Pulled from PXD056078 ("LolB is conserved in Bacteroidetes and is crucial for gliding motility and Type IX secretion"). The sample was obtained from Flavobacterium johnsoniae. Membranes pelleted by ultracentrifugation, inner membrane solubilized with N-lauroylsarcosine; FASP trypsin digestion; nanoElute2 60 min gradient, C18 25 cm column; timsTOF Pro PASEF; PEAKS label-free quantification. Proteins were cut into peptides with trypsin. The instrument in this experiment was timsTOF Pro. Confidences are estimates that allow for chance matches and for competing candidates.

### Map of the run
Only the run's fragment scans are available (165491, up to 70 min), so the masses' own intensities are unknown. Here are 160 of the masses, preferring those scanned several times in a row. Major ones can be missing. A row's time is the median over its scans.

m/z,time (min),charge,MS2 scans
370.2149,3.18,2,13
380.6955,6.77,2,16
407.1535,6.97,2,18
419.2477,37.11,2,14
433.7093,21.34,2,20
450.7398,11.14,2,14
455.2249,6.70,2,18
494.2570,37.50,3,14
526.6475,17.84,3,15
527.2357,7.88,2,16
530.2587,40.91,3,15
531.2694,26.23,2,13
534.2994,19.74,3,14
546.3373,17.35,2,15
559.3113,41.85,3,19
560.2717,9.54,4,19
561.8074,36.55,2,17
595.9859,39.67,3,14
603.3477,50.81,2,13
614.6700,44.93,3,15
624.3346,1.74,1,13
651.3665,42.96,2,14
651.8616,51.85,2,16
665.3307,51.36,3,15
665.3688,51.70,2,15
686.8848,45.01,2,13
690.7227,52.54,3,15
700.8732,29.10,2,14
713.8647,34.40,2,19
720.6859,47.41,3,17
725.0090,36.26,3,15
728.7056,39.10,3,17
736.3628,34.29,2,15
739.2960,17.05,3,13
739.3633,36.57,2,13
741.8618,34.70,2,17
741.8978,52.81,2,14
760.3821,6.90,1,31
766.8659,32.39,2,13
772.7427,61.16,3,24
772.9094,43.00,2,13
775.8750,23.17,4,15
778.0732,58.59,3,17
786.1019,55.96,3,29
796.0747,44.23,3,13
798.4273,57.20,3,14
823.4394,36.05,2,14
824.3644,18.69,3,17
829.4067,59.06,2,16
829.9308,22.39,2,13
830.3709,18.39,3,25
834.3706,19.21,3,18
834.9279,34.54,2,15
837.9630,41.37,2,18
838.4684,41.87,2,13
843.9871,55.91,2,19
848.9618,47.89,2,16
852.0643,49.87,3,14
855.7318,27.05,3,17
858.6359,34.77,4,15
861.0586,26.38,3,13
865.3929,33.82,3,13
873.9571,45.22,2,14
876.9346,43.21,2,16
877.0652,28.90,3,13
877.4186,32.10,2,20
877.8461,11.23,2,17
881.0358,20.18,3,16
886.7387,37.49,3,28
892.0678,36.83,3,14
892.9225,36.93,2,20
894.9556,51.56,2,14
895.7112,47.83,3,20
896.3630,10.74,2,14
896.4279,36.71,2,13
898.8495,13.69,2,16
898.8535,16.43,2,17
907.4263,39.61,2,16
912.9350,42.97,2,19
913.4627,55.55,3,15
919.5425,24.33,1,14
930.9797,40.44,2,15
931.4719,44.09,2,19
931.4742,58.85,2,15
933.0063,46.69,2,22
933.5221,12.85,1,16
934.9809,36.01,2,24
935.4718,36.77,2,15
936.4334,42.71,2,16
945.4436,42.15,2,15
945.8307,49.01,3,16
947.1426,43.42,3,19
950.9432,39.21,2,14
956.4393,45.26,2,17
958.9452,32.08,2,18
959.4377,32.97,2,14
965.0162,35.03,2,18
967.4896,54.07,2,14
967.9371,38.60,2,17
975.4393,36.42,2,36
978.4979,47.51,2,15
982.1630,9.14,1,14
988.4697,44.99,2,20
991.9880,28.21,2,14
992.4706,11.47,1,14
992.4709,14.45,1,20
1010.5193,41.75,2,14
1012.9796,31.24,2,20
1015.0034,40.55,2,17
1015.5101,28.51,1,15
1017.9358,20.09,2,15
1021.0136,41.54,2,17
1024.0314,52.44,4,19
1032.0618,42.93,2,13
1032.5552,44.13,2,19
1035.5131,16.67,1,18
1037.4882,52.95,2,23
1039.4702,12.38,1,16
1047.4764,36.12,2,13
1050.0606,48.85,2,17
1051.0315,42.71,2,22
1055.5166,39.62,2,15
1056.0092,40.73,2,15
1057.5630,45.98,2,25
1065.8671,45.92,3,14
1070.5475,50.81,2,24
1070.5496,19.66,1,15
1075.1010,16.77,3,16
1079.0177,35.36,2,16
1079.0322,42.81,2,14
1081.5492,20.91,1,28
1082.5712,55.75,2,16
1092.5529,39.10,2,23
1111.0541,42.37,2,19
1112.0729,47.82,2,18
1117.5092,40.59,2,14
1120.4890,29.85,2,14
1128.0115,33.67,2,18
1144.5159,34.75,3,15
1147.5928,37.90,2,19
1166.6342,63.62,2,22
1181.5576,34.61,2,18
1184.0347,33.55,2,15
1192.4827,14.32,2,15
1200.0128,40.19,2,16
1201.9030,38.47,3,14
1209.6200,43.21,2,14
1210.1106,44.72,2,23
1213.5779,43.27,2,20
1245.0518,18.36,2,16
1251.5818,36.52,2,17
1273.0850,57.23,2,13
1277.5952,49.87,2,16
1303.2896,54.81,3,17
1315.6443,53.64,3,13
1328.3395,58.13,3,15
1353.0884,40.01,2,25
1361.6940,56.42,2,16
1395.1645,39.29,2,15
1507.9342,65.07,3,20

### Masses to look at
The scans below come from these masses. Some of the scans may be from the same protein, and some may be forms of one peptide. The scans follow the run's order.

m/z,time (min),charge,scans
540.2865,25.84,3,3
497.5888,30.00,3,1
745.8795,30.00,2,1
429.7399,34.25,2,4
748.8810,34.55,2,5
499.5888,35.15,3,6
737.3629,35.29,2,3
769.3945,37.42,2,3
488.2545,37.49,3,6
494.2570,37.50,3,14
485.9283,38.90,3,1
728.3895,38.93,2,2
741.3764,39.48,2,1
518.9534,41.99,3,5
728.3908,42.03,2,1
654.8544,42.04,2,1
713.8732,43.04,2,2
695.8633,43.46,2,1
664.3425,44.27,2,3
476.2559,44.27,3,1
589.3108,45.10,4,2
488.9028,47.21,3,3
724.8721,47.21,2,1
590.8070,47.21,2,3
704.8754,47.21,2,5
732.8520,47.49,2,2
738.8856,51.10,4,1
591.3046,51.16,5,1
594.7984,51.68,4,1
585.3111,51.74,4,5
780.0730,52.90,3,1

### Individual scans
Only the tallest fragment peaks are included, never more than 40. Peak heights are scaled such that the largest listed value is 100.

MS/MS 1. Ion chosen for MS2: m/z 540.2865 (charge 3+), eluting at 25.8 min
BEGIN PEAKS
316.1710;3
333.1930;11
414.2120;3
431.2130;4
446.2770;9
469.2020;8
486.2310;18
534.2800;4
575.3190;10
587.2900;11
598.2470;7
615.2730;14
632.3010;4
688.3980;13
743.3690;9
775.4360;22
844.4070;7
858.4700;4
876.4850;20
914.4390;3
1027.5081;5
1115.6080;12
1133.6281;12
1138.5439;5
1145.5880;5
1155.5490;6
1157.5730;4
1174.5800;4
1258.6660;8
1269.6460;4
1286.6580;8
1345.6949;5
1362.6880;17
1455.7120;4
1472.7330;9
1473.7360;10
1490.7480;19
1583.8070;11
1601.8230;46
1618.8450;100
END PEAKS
Candidate sequences:
* KQNDEKTSLEIWK (confidence 99%)
Annotation: 333.1930: y2 | 446.2770: y3 | 575.3190: y4 | 688.3980: y5 | 775.4360: y6 | 876.4850: y7 | 1133.6281: y9 | 1362.6880: y11 | 1490.7480: y12 | 486.2310: b4 | 615.2730: b5 | 743.3690: b6 | 844.4070: b7 | 587.2900: b10^2+ | 1286.6580: b11 | 1472.7330: b12 | 858.4700: y7-H2O | 1115.6080: y9-H2O | 1473.7360: y12-NH3 | 469.2020: b4-NH3 | 598.2470: b5-NH3 | 1027.5081: b9-NH3 | 1455.7120: b12-NH3 | 1258.6660: a11 | 534.2800: precursor-H2O^3+ | 1618.8450: precursor | 431.2130: internal TSLE

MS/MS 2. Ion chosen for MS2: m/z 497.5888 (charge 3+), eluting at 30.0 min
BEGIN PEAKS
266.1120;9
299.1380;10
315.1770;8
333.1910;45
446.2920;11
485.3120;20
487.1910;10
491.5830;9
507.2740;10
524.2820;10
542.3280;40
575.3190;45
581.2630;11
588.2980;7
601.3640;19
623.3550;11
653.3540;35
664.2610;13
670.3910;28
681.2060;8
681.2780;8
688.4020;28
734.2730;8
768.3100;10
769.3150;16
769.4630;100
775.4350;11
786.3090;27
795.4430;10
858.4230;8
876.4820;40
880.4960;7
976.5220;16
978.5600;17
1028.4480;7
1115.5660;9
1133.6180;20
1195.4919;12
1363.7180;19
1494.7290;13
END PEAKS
Against scan 1, the neutral mass is about 128.09 Da lighter. Shared peaks include that scan's y2, y4, y5, y6, y7 and y9.
Candidate sequences:
* QNDEKTSLEIWK (confidence 99%)
Annotation: 333.1910: y2 | 575.3190: y4 | 688.4020: y5 | 775.4350: y6 | 876.4820: y7 | 1133.6180: y9 | 670.3910: y5-H2O | 299.1380: b5-H2O^2+ | 1028.4480: b9-NH3 | 491.5830: precursor-H2O^3+

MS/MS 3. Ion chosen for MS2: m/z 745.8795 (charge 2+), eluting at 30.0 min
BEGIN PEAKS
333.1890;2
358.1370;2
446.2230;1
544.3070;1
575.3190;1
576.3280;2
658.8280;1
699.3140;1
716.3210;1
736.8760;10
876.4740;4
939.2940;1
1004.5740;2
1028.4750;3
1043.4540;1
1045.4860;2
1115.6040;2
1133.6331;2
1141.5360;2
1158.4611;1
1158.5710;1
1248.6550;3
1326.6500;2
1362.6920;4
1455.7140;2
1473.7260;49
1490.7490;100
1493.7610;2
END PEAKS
The same neutral mass as scan 2, in a different charge state and at about the same time. Shared peaks include that scan's y2, y4, y7 and y9.
Candidate sequences:
* QNDEKTSLEIWK (confidence 99%)
Annotation: 333.1890: y2 | 575.3190: y4 | 876.4740: y7 | 1004.5740: y8 | 1133.6331: y9 | 1248.6550: y10 | 1362.6920: y11 | 358.1370: b3 | 716.3210: b6 | 1045.4860: b9 | 1158.5710: b10 | 1115.6040: y9-H2O | 1141.5360: b10-NH3 | 1326.6500: b11-H2O | 736.8760: precursor-H2O^2+ | 1490.7490: precursor

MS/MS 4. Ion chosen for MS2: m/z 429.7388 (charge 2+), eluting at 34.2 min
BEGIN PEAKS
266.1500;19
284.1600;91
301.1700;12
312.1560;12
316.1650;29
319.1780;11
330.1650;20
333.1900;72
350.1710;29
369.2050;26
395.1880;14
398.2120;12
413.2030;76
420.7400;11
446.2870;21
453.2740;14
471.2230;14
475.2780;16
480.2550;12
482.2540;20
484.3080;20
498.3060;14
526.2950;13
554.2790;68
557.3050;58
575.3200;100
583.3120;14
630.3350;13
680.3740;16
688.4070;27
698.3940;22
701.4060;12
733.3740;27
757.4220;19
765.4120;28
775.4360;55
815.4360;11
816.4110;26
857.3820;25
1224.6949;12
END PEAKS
Relative to scan 3, this peptide measures about 632.28 Da lighter. Recurring here: that scan's y2 and y4. Shifted by that mass: that scan's b9 to 413.2030 (b4 here), b10 to 526.2950 (b5 here).
Candidate sequences:
* T(-18.01)SLEIWK (confidence 85%)
* TS(-18.01)LEIWK (confidence 5%)
The site of the modification is ambiguous.
Annotation (top candidate): 333.1900: y2 | 575.3200: y4 | 688.4070: y5 | 775.4360: y6 | 284.1600: b3 | 413.2030: b4 | 526.2950: b5 | 316.1650: y2-NH3 | 557.3050: y4-H2O | 757.4220: y6-H2O | 266.1500: b3-H2O | 395.1880: b4-H2O | 420.7400: precursor-H2O^2+ | 312.1560: internal SLE-H2O | 330.1650: internal SLE

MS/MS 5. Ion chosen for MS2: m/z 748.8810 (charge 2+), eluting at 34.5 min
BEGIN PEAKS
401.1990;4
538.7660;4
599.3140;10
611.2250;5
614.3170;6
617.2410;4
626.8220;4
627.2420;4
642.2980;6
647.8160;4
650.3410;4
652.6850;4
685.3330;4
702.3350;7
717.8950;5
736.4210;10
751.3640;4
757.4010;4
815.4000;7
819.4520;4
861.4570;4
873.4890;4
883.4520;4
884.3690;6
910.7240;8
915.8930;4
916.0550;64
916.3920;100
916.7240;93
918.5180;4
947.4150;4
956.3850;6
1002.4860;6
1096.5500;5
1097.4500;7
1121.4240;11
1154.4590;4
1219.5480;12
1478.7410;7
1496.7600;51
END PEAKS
Candidate sequences:
* DALTNVM(+15.99)PHVEVR (confidence 90%)
Annotation: 736.4210: y6 | 883.4520: y7 | 1096.5500: y9 | 599.3140: y10^2+ | 401.1990: b4 | 614.3170: b6 | 819.4520: y7-CH4SO | 918.5180: y8-CH4SO | 538.7660: b10-H2O^2+ | 1496.7600: precursor

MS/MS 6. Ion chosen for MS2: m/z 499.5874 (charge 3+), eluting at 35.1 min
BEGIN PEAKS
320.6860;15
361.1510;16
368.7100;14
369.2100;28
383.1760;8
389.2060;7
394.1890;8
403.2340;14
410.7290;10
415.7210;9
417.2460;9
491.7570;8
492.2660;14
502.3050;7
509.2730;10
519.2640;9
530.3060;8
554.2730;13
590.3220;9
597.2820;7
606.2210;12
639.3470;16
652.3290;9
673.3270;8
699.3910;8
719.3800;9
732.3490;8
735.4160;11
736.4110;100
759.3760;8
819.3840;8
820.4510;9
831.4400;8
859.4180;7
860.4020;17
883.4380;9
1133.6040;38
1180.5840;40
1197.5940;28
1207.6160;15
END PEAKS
Candidate sequences:
* DALTNVM(+15.99)PHVEVR (confidence 99%)
Annotation: 403.2340: y3 | 502.3050: y4 | 639.3470: y5 | 736.4110: y6 | 368.7100: y6^2+ | 883.4380: y7 | 491.7570: y8^2+ | 1197.5940: y10 | 719.3800: y6-NH3 | 1133.6040: y10-CH4SO | 1180.5840: y10-NH3 | 597.2820: b6-NH3 | 361.1510: internal NVM(+15.99)

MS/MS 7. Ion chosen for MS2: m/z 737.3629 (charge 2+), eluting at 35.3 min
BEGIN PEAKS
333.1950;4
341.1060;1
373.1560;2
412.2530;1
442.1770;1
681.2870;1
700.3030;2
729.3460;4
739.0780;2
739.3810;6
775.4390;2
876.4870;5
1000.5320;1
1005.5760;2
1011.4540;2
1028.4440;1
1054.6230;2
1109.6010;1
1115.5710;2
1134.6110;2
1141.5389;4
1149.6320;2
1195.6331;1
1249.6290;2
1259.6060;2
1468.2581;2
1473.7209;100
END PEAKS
Relative to scan 3, the neutral mass is about 17.03 Da lighter. Shared peaks include scan 3's y2 and y7. Shifted by that mass: that scan's b3 to 341.1060, b9 to 1028.4440, b10 to 1141.5389.
Candidate sequences:
* (-17.03)-QNDEKTSLEIWK (confidence 90%)
Annotation: 333.1950: y2 | 775.4390: y6 | 876.4870: y7 | 341.1060: b3 | 1028.4440: b9 | 1141.5389: b10 | 681.2870: b6-H2O | 1473.7209: precursor

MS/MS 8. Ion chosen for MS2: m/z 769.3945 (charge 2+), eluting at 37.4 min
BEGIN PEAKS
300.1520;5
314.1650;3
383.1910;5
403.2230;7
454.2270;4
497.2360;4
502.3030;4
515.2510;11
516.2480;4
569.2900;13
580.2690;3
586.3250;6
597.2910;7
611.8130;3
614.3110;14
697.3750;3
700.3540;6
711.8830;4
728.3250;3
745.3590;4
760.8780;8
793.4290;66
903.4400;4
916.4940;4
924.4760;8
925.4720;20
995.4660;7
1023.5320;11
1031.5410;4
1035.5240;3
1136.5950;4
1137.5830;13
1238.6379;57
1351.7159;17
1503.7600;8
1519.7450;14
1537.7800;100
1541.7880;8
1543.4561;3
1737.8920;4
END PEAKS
Compared with scan 5, this peptide measures about 41.03 Da heavier. Shared peaks include scan 5's b6. Shifted by that mass: that scan's y7 to 924.4760, y9 to 1137.5830.
Candidate sequences:
* DALTNVMPH(+57.02)VEVR (confidence 75%)
* something unlisted (confidence 25%)
Annotation: 403.2230: y3 | 502.3030: y4 | 793.4290: y6 | 924.4760: y7 | 1023.5320: y8 | 1137.5830: y9 | 569.2900: y9^2+ | 1238.6379: y10 | 1351.7159: y11 | 711.8830: y12^2+ | 300.1520: b3 | 515.2510: b5 | 614.3110: b6 | 745.3590: b7 | 454.2270: y7-NH3^2+ | 383.1910: b4-H2O | 497.2360: b5-H2O | 597.2910: b6-NH3 | 728.3250: b7-NH3 | 760.8780: precursor-NH3^2+ | 1537.7800: precursor

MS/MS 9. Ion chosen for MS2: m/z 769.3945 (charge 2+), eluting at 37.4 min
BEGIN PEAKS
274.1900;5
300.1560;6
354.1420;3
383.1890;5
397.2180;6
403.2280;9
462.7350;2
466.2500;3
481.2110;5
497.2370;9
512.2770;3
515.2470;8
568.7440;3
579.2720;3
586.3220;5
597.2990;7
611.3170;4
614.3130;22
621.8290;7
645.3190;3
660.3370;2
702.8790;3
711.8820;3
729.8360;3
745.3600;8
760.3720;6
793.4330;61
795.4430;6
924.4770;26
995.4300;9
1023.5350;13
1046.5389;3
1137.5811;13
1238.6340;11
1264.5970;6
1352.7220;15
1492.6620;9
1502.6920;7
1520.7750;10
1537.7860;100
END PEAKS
Compared with scan 5, this peptide measures about 41.03 Da heavier. Shared peaks include that scan's b6. Shifted by that mass: that scan's y7 to 924.4770, y9 to 1137.5811.
Candidate sequences:
* DALTNVMPH(+57.02)VEVR (confidence 70%)
* something unlisted (confidence 30%)
Annotation: 274.1900: y2 | 403.2280: y3 | 793.4330: y6 | 397.2180: y6^2+ | 924.4770: y7 | 462.7350: y7^2+ | 1023.5350: y8 | 512.2770: y8^2+ | 1137.5811: y9 | 1238.6340: y10 | 711.8820: y12^2+ | 300.1560: b3 | 515.2470: b5 | 614.3130: b6 | 745.3600: b7 | 1264.5970: b11 | 611.3170: y10-NH3^2+ | 702.8790: y12-H2O^2+ | 383.1890: b4-H2O | 497.2370: b5-H2O | 597.2990: b6-NH3 | 586.3220: a6 | 1537.7860: precursor

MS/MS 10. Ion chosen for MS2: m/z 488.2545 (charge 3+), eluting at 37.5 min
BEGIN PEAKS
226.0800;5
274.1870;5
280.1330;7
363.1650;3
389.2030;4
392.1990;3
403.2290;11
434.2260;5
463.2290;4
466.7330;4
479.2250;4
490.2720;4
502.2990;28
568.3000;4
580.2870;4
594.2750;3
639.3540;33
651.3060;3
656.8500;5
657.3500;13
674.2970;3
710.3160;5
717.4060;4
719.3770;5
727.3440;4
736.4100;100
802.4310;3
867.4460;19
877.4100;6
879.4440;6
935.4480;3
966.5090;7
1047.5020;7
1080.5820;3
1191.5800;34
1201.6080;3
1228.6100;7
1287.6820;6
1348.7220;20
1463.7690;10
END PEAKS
Relative to scan 6, this peptide measures about 34.00 Da lighter. Shared peaks include scan 6's y3, y4, y5 and y6.
Candidate sequences:
* DALT(-18.01)NVMPHVEVR (confidence 50%)
* D(-18.01)ALTNVMPHVEVR (confidence 35%)
* something unlisted (confidence 15%)
The site of the modification is ambiguous.
Annotation (top candidate): 274.1870: y2 | 403.2290: y3 | 502.2990: y4 | 639.3540: y5 | 736.4100: y6 | 867.4460: y7 | 434.2260: y7^2+ | 966.5090: y8 | 1080.5820: y9 | 727.3440: b7 | 719.3770: y6-NH3 | 479.2250: b5-H2O | 710.3160: b7-NH3 | 463.2290: internal PHVE

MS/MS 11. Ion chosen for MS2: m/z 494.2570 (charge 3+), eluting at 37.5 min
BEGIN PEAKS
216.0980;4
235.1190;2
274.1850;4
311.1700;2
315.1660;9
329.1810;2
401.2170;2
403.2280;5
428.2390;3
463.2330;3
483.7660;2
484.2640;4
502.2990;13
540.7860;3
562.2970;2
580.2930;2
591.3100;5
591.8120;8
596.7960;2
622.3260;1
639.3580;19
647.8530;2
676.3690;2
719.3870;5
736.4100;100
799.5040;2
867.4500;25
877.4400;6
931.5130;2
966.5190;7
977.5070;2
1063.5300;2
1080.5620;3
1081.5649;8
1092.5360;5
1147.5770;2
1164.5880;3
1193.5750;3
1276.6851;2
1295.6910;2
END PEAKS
Relative to scan 6, this peptide measures about 15.99 Da lighter. Shared peaks include that scan's y3, y4, y5 and y6. Moved by the same mass, divided by the ion's charge: that scan's y7 to 867.4500, y8^2+ to 483.7660.
Candidate sequences:
* DALTNVMPHVEVR (confidence 99%)
Annotation: 274.1850: y2 | 403.2280: y3 | 502.2990: y4 | 639.3580: y5 | 736.4100: y6 | 867.4500: y7 | 966.5190: y8 | 483.7660: y8^2+ | 1080.5620: y9 | 540.7860: y9^2+ | 591.3100: y10^2+ | 647.8530: y11^2+ | 622.3260: y5-NH3 | 719.3870: y6-NH3 | 1063.5300: y9-NH3 | 1164.5880: y10-NH3 | 1276.6851: y11-H2O | 216.0980: internal TN | 235.1190: internal PH | 311.1700: internal LTN-H2O | 315.1660: internal TNV | 329.1810: internal LTN | 463.2330: internal PHVE | 562.2970: internal PHVEV

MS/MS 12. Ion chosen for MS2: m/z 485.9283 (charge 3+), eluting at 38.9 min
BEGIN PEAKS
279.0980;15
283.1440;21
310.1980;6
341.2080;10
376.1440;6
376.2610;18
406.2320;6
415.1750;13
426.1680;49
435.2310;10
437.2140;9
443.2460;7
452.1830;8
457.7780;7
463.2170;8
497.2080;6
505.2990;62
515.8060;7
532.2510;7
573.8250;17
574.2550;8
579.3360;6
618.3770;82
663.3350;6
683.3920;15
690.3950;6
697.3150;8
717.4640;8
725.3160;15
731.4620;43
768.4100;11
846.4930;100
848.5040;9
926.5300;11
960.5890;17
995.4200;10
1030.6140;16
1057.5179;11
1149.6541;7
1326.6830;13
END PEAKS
Candidate sequences:
* FYDAIDIIETKK (confidence 99%)
Annotation: 376.2610: y3 | 505.2990: y4 | 618.3770: y5 | 731.4620: y6 | 846.4930: y7 | 1030.6140: y9 | 515.8060: y9^2+ | 426.1680: b3 | 497.2080: b4 | 725.3160: b6 | 283.1440: a2 | 697.3150: a6 | 279.0980: internal YD | 463.2170: internal YDAI

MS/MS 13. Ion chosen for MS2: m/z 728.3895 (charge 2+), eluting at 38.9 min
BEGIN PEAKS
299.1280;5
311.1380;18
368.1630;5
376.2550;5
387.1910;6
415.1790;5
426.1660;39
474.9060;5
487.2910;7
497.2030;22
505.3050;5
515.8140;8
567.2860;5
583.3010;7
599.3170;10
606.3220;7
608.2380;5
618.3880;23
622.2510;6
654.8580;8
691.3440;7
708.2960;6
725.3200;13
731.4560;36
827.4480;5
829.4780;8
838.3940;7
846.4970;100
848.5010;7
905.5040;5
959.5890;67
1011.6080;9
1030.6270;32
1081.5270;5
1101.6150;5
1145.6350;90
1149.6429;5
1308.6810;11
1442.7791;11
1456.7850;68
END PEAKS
Same neutral mass as scan 12, at another charge and at about the same time. Shared peaks include scan 12's b6, y3, y4, y5, y6, y7, y9 and y9^2+.
Candidate sequences:
* FYDAIDIIETKK (confidence 99%)
Annotation: 376.2550: y3 | 505.3050: y4 | 618.3880: y5 | 731.4560: y6 | 846.4970: y7 | 959.5890: y8 | 1030.6270: y9 | 515.8140: y9^2+ | 1145.6350: y10 | 1308.6810: y11 | 654.8580: y11^2+ | 311.1380: b2 | 426.1660: b3 | 497.2030: b4 | 725.3200: b6 | 838.3940: b7 | 487.2910: y4-H2O | 829.4780: y7-NH3

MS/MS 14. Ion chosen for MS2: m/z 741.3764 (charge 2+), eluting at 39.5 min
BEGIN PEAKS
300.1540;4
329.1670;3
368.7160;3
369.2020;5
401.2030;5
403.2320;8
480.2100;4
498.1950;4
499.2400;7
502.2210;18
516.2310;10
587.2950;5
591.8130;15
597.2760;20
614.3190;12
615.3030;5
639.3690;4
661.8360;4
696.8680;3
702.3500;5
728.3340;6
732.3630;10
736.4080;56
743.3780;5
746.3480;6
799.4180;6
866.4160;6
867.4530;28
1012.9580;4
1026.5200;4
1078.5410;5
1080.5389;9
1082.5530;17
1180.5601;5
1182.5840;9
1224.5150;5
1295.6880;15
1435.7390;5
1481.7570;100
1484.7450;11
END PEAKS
Relative to scan 11, the neutral mass is about 0.99 Da heavier. Recurring here: that scan's y3, y5, y6 and y7.
Candidate sequences:
* DALTN(+0.98)VMPHVEVR (confidence 98%)
Annotation: 403.2320: y3 | 639.3690: y5 | 736.4080: y6 | 368.7160: y6^2+ | 867.4530: y7 | 1182.5840: y10 | 1295.6880: y11 | 300.1540: b3 | 401.2030: b4 | 516.2310: b5 | 615.3030: b6 | 746.3480: b7 | 597.2760: b6-H2O | 728.3340: b7-H2O | 732.3630: precursor-H2O^2+ | 1481.7570: precursor

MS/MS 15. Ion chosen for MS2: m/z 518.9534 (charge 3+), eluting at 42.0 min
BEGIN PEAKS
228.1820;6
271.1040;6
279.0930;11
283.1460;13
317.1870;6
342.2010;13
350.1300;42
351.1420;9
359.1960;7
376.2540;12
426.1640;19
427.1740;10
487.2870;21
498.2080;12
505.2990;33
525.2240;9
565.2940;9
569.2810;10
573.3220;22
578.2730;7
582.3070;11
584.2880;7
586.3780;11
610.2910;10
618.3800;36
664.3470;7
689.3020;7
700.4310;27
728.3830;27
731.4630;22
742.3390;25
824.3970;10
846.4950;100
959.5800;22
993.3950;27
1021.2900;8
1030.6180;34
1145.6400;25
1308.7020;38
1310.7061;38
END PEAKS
Relative to scan 13, this peptide measures about 99.07 Da heavier. Shared peaks include scan 13's y4, y5, y6, y7, y8, y9, y10 and y11. Shifted by that mass: that scan's b6 to 824.3970 (b7 here).
Candidate sequences:
* VFYDAIDIIETKK (confidence 99%)
Annotation: 376.2540: y3 | 505.2990: y4 | 618.3800: y5 | 731.4630: y6 | 846.4950: y7 | 959.5800: y8 | 1030.6180: y9 | 1145.6400: y10 | 573.3220: y10^2+ | 1308.7020: y11 | 728.3830: y12^2+ | 525.2240: b4 | 824.3970: b7 | 487.2870: y4-H2O | 342.2010: internal IDI | 426.1640: internal FYD

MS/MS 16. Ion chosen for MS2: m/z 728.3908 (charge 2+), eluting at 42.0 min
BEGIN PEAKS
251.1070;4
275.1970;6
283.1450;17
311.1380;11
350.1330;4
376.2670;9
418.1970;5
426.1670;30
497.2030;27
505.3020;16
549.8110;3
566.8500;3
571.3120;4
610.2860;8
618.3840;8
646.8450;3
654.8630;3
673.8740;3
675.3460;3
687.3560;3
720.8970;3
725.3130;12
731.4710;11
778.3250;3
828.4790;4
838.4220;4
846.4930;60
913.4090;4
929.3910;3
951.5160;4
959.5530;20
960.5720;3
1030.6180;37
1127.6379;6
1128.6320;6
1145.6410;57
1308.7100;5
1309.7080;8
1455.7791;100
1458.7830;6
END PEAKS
Same precursor as scan 13, but 3 min later. The peaks in common include scan 13's y4, y5, y6, y7, y9, y10, y11 and y11^2+.
Candidate sequences:
* FYDAIDIIETKK (confidence 99%)
Annotation: 505.3020: y4 | 618.3840: y5 | 731.4710: y6 | 846.4930: y7 | 1030.6180: y9 | 1145.6410: y10 | 1308.7100: y11 | 654.8630: y11^2+ | 311.1380: b2 | 426.1670: b3 | 497.2030: b4 | 610.2860: b5 | 725.3130: b6 | 828.4790: y7-H2O | 1127.6379: y10-H2O | 1128.6320: y10-NH3 | 283.1450: a2 | 1455.7791: precursor | 350.1330: internal YDA | 1309.7080: y11 M+1

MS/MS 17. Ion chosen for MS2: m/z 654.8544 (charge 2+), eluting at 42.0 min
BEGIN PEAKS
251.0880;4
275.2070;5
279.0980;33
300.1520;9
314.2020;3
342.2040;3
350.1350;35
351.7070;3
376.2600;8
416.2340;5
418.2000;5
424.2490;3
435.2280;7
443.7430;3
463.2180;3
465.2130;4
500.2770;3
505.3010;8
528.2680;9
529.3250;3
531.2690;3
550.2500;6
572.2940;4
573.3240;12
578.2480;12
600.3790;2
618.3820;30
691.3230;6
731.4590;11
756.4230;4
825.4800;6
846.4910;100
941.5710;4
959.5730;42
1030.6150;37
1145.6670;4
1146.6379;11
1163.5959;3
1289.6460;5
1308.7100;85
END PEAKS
Compared with scan 12, this peptide measures about 147.07 Da lighter. Recurring here: scan 12's y3, y4, y5, y6, y7 and y9. Shifted by that mass: that scan's b3 to 279.0980 (b2 here), b4 to 350.1350 (b3 here), b6 to 578.2480 (b5 here).
Candidate sequences:
* YDAIDIIETKK (confidence 99%)
Annotation: 275.2070: y2 | 376.2600: y3 | 505.3010: y4 | 618.3820: y5 | 731.4590: y6 | 846.4910: y7 | 959.5730: y8 | 1030.6150: y9 | 573.3240: y10^2+ | 279.0980: b2 | 350.1350: b3 | 463.2180: b4 | 578.2480: b5 | 691.3230: b6 | 600.3790: y5-H2O | 941.5710: y8-H2O | 550.2500: a5 | 1308.7100: precursor | 342.2040: internal IDI

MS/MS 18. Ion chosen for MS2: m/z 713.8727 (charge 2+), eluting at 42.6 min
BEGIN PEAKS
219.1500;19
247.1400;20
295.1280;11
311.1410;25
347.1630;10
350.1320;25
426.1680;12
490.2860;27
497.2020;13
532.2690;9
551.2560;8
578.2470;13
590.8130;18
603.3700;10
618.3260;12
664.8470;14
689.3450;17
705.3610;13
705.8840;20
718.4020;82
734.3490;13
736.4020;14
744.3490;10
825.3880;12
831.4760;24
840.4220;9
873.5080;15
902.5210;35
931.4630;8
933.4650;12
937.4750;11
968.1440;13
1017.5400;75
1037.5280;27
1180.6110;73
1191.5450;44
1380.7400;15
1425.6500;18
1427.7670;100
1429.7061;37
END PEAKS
Compared with scan 15, the neutral mass is about 128.11 Da lighter. Moved by the same mass: that scan's y6 to 603.3700 (y5 here), y7 to 718.4020 (y6 here), y8 to 831.4760 (y7 here), y9 to 902.5210 (y8 here), y10 to 1017.5400 (y9 here).
Candidate sequences:
* VFYDAIDIIETK (confidence 99%)
Annotation: 490.2860: y4 | 603.3700: y5 | 718.4020: y6 | 831.4760: y7 | 902.5210: y8 | 1017.5400: y9 | 1180.6110: y10 | 590.8130: y10^2+ | 247.1400: b2 | 937.4750: b8 | 219.1500: a2 | 705.3610: precursor-NH3^2+ | 311.1410: internal FY | 350.1320: internal YDA | 426.1680: internal FYD | 497.2020: internal FYDA

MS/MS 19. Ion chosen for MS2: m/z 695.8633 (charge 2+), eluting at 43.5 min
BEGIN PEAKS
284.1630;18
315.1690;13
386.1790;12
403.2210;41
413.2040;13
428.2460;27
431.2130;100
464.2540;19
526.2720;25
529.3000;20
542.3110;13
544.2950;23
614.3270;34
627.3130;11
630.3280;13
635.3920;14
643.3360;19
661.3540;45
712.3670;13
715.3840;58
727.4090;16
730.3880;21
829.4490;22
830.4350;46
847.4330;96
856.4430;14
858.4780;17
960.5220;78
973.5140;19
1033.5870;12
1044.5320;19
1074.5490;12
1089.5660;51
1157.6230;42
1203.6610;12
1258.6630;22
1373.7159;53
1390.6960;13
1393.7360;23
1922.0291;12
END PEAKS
Candidate sequences:
* TSLEIWKDALTN (confidence 99%)
Annotation: 661.3540: y6 | 847.4330: y7 | 960.5220: y8 | 1089.5660: y9 | 431.2130: b4 | 544.2950: b5 | 730.3880: b6 | 858.4780: b7 | 973.5140: b8 | 1044.5320: b9 | 1157.6230: b10 | 1258.6630: b11 | 643.3360: y6-H2O | 284.1630: b3-H2O | 413.2040: b4-H2O | 712.3670: b6-H2O | 403.2210: a4 | 315.1690: internal KDA

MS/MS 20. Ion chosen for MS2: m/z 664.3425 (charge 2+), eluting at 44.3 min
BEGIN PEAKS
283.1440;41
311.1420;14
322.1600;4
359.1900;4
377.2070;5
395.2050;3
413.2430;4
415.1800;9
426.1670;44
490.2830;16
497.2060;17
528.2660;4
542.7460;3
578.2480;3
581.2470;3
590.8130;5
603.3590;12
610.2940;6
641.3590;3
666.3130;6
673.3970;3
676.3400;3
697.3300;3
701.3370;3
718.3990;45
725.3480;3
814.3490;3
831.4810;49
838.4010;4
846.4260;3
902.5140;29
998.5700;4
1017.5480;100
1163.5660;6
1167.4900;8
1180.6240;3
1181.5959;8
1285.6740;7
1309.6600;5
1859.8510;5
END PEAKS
Relative to scan 18, the neutral mass is about 99.06 Da lighter. Recurring here: scan 18's y4, y6, y7, y8, y9, y10 and y10^2+. Moved by the same mass: scan 18's b8 to 838.4010 (b7 here).
Candidate sequences:
* FYDAIDIIETK (confidence 99%)
Annotation: 377.2070: y3 | 490.2830: y4 | 718.3990: y6 | 831.4810: y7 | 902.5140: y8 | 1017.5480: y9 | 1180.6240: y10 | 590.8130: y10^2+ | 311.1420: b2 | 426.1670: b3 | 497.2060: b4 | 610.2940: b5 | 838.4010: b7 | 1181.5959: b10 | 359.1900: y3-H2O | 1163.5660: b10-H2O | 283.1440: a2 | 413.2430: internal AIDI

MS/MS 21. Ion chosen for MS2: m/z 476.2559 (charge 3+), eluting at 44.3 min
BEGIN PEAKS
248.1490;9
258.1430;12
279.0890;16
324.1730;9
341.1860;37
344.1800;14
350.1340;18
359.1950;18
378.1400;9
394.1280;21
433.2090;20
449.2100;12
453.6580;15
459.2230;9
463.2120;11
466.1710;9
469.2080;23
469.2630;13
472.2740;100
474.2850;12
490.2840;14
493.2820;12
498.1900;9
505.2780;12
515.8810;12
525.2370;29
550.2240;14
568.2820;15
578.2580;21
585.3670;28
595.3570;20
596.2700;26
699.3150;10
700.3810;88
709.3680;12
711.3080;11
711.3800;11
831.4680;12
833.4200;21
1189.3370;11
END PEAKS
Compared with scan 20, the neutral mass is about 99.08 Da heavier. Shared peaks include that scan's y4 and y7. Moved by the same mass: scan 20's b3 to 525.2370 (b4 here), b4 to 596.2700 (b5 here), b5 to 709.3680 (b6 here).
Candidate sequences:
* VFYDAIDIIETK (confidence 90%)
Annotation: 490.2840: y4 | 831.4680: y7 | 525.2370: b4 | 596.2700: b5 | 709.3680: b6 | 359.1950: y3-H2O | 472.2740: y4-H2O | 585.3670: y5-H2O | 700.3810: y6-H2O | 578.2580: b5-H2O | 344.1800: internal IET | 350.1340: internal YDA

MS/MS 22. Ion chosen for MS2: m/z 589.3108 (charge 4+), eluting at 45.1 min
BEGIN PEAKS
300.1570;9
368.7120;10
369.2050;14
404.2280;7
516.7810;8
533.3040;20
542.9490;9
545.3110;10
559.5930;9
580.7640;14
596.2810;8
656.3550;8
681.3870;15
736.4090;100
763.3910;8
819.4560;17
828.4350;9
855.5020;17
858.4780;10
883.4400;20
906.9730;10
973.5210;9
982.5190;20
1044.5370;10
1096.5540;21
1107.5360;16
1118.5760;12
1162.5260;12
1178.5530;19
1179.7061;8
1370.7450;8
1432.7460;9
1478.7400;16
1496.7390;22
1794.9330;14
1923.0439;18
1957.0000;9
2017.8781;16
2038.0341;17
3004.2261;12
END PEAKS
Against scan 5, the neutral mass is about 857.47 Da heavier. Shared peaks include that scan's y6, y7 and y9.
Candidate sequences:
* TSLEIWKDALTNVM(+15.99)PHVEVR (confidence 90%)
Annotation: 736.4090: y6 | 368.7120: y6^2+ | 883.4400: y7 | 982.5190: y8 | 1096.5540: y9 | 1496.7390: y13 | 858.4780: b7 | 1044.5370: b9 | 1432.7460: y13-CH4SO | 1478.7400: y13-H2O | 1118.5760: y19-NH3^2+ | 300.1570: internal DAL

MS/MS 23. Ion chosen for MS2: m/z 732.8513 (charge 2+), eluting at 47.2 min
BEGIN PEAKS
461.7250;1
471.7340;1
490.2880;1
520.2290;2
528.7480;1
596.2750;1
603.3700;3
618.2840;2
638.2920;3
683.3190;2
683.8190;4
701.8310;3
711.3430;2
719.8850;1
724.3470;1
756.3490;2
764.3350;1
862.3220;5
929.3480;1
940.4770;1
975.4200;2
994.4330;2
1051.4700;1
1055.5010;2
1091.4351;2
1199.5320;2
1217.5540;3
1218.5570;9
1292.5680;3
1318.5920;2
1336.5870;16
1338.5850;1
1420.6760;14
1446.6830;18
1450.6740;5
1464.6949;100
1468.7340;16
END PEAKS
Against scan 18, this peptide measures about 37.96 Da heavier. Shared peaks include scan 18's y4 and y5. Moved by the same mass: that scan's b8 to 975.4200, y6 to 756.3490, y8 to 940.4770, y9 to 1055.5010, y10 to 1218.5570.
Candidate sequences:
* VFYDAIDIIETK with a calcium ion in place of two protons (+37.947 Da); the site is not settled (confidence 90%)
Annotation: 490.2880: y4 | 603.3700: y5 | 756.3490: y6 | 940.4770: y8 | 1055.5010: y9 | 1218.5570: y10 | 683.3190: y11^2+ | 596.2750: b5 | 862.3220: b7 | 975.4200: b8 | 1217.5540: b10 | 1318.5920: b11 | 461.7250: y8-H2O^2+ | 1199.5320: b10-H2O | 724.3470: precursor-NH3^2+ | 1464.6949: precursor

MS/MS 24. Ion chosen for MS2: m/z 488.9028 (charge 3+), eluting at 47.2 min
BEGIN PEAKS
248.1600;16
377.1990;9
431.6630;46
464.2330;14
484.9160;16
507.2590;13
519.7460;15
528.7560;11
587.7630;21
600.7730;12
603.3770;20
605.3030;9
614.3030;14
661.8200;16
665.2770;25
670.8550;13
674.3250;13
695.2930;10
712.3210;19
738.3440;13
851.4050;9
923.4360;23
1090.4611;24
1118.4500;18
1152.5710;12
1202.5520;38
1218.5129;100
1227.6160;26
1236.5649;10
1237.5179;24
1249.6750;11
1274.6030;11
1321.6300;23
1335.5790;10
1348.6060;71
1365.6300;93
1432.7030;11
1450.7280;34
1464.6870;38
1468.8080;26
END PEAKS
Candidate sequences:
* VFYDAIDIIETK + a calcium ion in place of two protons (+37.947 Da) (site open) (confidence 35%)
* something unlisted (confidence 65%)
Annotation: 248.1600: y2 | 377.1990: y3 | 603.3770: y5 | 1365.6300: y11 | 738.3440: y6-H2O | 851.4050: y7-H2O | 923.4360: y8-NH3 | 519.7460: y9-NH3^2+ | 600.7730: y10-H2O^2+ | 1348.6060: y11-NH3 | 1464.6870: precursor

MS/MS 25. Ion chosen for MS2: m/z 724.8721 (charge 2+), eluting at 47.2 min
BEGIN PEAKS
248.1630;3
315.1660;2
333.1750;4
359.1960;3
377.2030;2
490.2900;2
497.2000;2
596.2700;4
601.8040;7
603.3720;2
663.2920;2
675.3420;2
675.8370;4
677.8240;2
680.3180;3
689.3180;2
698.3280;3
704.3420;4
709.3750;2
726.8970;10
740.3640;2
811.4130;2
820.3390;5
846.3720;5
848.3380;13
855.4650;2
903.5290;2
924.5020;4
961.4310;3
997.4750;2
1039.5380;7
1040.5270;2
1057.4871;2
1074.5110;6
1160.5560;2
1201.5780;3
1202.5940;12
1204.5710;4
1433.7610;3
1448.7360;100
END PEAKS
Relative to scan 18, this peptide measures about 22.00 Da heavier. Shared peaks include scan 18's y4 and y5. Moved by the same mass, divided by the ion's charge: that scan's y8 to 924.5020, y9 to 1039.5380, y10 to 1202.5940, y10^2+ to 601.8040.
Candidate sequences:
* VFYDAIDIIETK plus a sodium ion in place of a proton (+21.982 Da), site not determined (confidence 90%)
Annotation: 248.1630: y2 | 377.2030: y3 | 490.2900: y4 | 603.3720: y5 | 924.5020: y8 | 1039.5380: y9 | 1202.5940: y10 | 601.8040: y10^2+ | 675.3420: y11^2+ | 596.2700: b5 | 846.3720: b7 | 1201.5780: b10 | 359.1960: y3-H2O | 1448.7360: precursor

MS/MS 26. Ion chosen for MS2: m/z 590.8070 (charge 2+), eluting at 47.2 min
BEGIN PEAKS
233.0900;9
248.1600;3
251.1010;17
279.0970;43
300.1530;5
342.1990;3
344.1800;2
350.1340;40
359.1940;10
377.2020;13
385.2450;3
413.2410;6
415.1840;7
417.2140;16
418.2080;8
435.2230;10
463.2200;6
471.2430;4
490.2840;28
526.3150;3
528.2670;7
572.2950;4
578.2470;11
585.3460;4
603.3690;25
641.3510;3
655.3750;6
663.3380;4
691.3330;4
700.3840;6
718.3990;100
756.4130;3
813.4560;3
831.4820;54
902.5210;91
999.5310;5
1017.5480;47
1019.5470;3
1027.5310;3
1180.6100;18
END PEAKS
Relative to scan 17, the neutral mass is about 128.09 Da lighter. Shared peaks include that scan's b2, b3, b4, b5 and b6. Moved by the same mass: that scan's y3 to 248.1600 (y2 here), y4 to 377.2020 (y3 here), y5 to 490.2840 (y4 here), y6 to 603.3690 (y5 here), y7 to 718.3990 (y6 here).
Candidate sequences:
* YDAIDIIETK (confidence 99%)
Annotation: 248.1600: y2 | 377.2020: y3 | 490.2840: y4 | 603.3690: y5 | 718.3990: y6 | 831.4820: y7 | 902.5210: y8 | 1017.5480: y9 | 279.0970: b2 | 350.1340: b3 | 463.2200: b4 | 578.2470: b5 | 691.3330: b6 | 359.1940: y3-H2O | 700.3840: y6-H2O | 999.5310: y9-H2O | 251.1010: a2 | 435.2230: a4 | 663.3380: a6 | 1180.6100: precursor | 300.1530: internal DAI | 344.1800: internal IET | 413.2410: internal AIDI | 415.1840: internal DAID | 471.2430: internal DIIE

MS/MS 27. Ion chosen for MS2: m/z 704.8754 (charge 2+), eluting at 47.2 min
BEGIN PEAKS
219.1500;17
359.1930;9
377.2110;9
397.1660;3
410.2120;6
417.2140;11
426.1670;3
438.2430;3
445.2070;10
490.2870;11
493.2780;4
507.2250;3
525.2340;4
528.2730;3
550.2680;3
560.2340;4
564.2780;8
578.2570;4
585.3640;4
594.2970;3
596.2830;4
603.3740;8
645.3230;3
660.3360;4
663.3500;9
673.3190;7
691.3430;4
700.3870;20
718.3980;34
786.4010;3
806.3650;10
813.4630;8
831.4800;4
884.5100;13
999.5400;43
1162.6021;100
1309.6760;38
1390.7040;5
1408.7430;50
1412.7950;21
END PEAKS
Against scan 18, this peptide measures about 17.99 Da lighter. The peaks in common include that scan's y4 and y5. Shifted by that mass: scan 18's y7 to 813.4630, y8 to 884.5100, y9 to 999.5400, y10 to 1162.6021.
Candidate sequences:
* VFYDAID(-18.01)IIETK (confidence 65%)
* something unlisted (confidence 35%)
Annotation: 490.2870: y4 | 603.3740: y5 | 700.3870: y6 | 813.4630: y7 | 884.5100: y8 | 999.5400: y9 | 1162.6021: y10 | 1309.6760: y11 | 410.2120: b3 | 525.2340: b4 | 596.2830: b5 | 806.3650: b7 | 359.1930: y3-H2O | 585.3640: y5-H2O | 507.2250: b4-H2O | 578.2570: b5-H2O | 691.3430: b6-H2O | 219.1500: a2 | 1408.7430: precursor | 426.1670: internal FYD

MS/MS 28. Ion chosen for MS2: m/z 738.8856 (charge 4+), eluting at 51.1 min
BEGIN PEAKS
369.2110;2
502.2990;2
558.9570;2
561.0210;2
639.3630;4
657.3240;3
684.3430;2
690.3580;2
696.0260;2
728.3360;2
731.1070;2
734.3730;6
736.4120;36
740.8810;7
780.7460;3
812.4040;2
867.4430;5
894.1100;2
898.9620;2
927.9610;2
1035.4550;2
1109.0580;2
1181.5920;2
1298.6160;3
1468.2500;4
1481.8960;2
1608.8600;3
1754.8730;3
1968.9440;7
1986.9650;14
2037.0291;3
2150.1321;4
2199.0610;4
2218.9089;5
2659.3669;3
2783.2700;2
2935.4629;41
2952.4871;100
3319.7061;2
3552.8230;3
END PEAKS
Against scan 11, the neutral mass is about 1471.76 Da heavier. Shared peaks include that scan's y4, y5, y6 and y7.
Candidate sequences:
* QNDEKTSLEIWKDALTNVMPHVEVR (confidence 90%)
Annotation: 502.2990: y4 | 639.3630: y5 | 736.4120: y6 | 867.4430: y7 | 1181.5920: y10 | 740.8810: y13^2+ | 1608.8600: y14 | 2037.0291: y17 | 2150.1321: y18 | 1986.9650: b17 | 696.0260: b18^3+ | 1109.0580: b19^2+ | 1754.8730: b15-NH3 | 927.9610: b16-H2O^2+ | 1968.9440: b17-H2O | 2199.0610: b19-H2O | 734.3730: precursor-H2O^4+ | 2952.4871: precursor

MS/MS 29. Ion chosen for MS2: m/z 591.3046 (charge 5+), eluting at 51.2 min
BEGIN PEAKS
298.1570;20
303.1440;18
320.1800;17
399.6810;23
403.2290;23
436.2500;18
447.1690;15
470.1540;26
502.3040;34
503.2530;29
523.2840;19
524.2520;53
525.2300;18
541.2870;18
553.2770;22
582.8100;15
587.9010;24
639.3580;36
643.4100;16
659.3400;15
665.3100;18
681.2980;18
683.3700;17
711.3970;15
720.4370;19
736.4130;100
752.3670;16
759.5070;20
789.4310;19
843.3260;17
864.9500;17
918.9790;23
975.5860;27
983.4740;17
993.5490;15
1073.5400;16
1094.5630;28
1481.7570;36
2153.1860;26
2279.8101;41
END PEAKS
Same neutral mass as scan 28, at another charge and at about the same time. Shared peaks include that scan's y4, y5 and y6.
Candidate sequences:
* QNDEKTSLEIWKDALTNVMPHVEVR (confidence 60%)
* something unlisted (confidence 40%)
Annotation: 403.2290: y3 | 502.3040: y4 | 639.3580: y5 | 320.1800: y5^2+ | 736.4130: y6 | 683.3700: y12^2+ | 470.1540: b4-NH3 | 587.9010: precursor-NH3^5+

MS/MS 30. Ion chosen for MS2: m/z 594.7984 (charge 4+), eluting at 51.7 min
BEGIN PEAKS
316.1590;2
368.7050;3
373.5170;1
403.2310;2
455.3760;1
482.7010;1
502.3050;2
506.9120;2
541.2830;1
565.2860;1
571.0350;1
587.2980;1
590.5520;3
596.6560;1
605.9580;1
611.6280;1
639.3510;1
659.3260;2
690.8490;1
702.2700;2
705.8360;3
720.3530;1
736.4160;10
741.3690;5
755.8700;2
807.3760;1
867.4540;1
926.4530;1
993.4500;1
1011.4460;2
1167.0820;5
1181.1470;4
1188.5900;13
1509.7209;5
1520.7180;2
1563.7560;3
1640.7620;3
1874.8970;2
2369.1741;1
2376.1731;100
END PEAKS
Candidate sequences: no confident match

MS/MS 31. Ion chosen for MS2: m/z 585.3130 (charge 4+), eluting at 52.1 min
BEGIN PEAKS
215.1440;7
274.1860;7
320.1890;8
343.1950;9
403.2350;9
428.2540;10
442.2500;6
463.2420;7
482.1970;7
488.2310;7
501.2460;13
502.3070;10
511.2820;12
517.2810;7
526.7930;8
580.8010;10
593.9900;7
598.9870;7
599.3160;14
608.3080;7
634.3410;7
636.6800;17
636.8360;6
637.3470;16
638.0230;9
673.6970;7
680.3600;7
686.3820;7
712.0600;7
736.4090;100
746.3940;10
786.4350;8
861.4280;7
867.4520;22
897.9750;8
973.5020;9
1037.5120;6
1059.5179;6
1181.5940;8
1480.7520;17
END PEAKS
Relative to scan 22, this peptide measures about 15.99 Da lighter. The peaks in common include that scan's y6. Shifted by that mass: that scan's y7 to 867.4520, y13 to 1480.7520.
Candidate sequences:
* TSLEIWKDALTNVMPHVEVR (confidence 99%)
Annotation: 274.1860: y2 | 403.2350: y3 | 502.3070: y4 | 736.4090: y6 | 867.4520: y7 | 1181.5940: y10 | 1480.7520: y13 | 897.9750: y15^2+ | 598.9870: y15^3+ | 636.6800: y16^3+ | 746.3940: y19^3+ | 973.5020: b8 | 580.8010: precursor-H2O^4+ | 428.2540: internal KDAL | 501.2460: internal WKDA | 599.3160: y15^3+ M+1

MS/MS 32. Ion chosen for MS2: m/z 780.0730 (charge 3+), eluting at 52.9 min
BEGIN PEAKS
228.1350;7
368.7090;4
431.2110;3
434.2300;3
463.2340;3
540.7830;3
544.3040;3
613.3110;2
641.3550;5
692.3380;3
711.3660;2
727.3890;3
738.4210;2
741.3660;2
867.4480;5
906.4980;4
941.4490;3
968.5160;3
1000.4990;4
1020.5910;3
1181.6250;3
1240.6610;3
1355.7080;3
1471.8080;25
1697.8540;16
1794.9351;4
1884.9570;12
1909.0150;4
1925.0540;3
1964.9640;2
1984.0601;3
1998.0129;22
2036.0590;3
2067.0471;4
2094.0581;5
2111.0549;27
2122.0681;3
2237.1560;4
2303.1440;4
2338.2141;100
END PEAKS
Relative to scan 19, the neutral mass is about 947.49 Da heavier. Shared peaks include scan 19's b4 and b5. Shifted by that mass: scan 19's y7 to 1794.9351 (y15 here).
Candidate sequences:
* TSLEIWKDALTNVMPHVEVR (confidence 90%)
Annotation: 368.7090: y6^2+ | 867.4480: y7 | 434.2300: y7^2+ | 540.7830: y9^2+ | 1181.6250: y10 | 1794.9351: y15 | 2237.1560: y19 | 431.2110: b4 | 544.3040: b5 | 1471.8080: b13 | 968.5160: b17^2+ | 1240.6610: b11-H2O | 1355.7080: b12-NH3 | 727.3890: b13-H2O^2+ | 2338.2141: precursor | 463.2340: internal PHVE

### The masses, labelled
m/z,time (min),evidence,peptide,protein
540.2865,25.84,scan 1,KQNDEKTSLEIWK,rpsG
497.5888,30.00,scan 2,QNDEKTSLEIWK,rpsG
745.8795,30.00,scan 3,QNDEKTSLEIWK,rpsG
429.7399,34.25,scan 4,T(-18.01)SLEIWK (site uncertain),rpsG
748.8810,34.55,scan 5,DALTNVM(+15.99)PHVEVR,rpsG
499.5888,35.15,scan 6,DALTNVM(+15.99)PHVEVR,rpsG
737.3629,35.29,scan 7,(-17.03)-QNDEKTSLEIWK,rpsG
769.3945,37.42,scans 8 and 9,DALTNVMPH(+57.02)VEVR (uncertain),"rpsG, if the peptide is right"
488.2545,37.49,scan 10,DALT(-18.01)NVMPHVEVR (site uncertain),rpsG
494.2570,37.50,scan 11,DALTNVMPHVEVR,rpsG
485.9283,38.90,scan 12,FYDAIDIIETKK,rpsG
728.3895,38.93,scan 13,FYDAIDIIETKK,rpsG
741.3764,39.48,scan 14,DALTN(+0.98)VMPHVEVR,rpsG
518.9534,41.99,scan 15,VFYDAIDIIETKK,rpsG
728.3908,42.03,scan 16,FYDAIDIIETKK,rpsG
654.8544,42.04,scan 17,YDAIDIIETKK,rpsG
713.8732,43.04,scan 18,VFYDAIDIIETK,rpsG
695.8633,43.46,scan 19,TSLEIWKDALTN,rpsG
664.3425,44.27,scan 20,FYDAIDIIETK,rpsG
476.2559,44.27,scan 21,VFYDAIDIIETK,rpsG
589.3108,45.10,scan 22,TSLEIWKDALTNVM(+15.99)PHVEVR,rpsG
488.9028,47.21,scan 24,"VFYDAIDIIETK, carrying a calcium ion in place of two protons (+37.947 Da) at an undetermined site (only a guess)","rpsG, if the peptide is right"
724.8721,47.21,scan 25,VFYDAIDIIETK with a sodium ion in place of a proton (+21.982 Da); the site is not settled,rpsG
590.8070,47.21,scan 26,YDAIDIIETK,rpsG
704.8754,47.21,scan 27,VFYDAID(-18.01)IIETK (uncertain),"rpsG, if the peptide is right"
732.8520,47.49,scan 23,"VFYDAIDIIETK plus a calcium ion in place of two protons (+37.947 Da), site not determined",rpsG
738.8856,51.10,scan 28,QNDEKTSLEIWKDALTNVMPHVEVR,rpsG
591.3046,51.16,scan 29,QNDEKTSLEIWKDALTNVMPHVEVR (uncertain),"rpsG, if the peptide is right"
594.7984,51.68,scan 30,unknown,-
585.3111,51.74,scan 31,TSLEIWKDALTNVMPHVEVR,rpsG
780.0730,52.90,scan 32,TSLEIWKDALTNVMPHVEVR,rpsG

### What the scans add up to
- Scans 1, 2, 3, 4, 5, 6, 7, 10, 11, 12, 13, 14, 15, 16, 17, 18, 19, 20, 21, 22, 23, 25, 26, 28, 31 and 32: 13 peptides of Small ribosomal subunit protein uS7 (rpsG, A5FMY4). These scans cover residues 41-78 of its 158 residues. Scans 8, 9, 24, 27 and 29 may belong here too.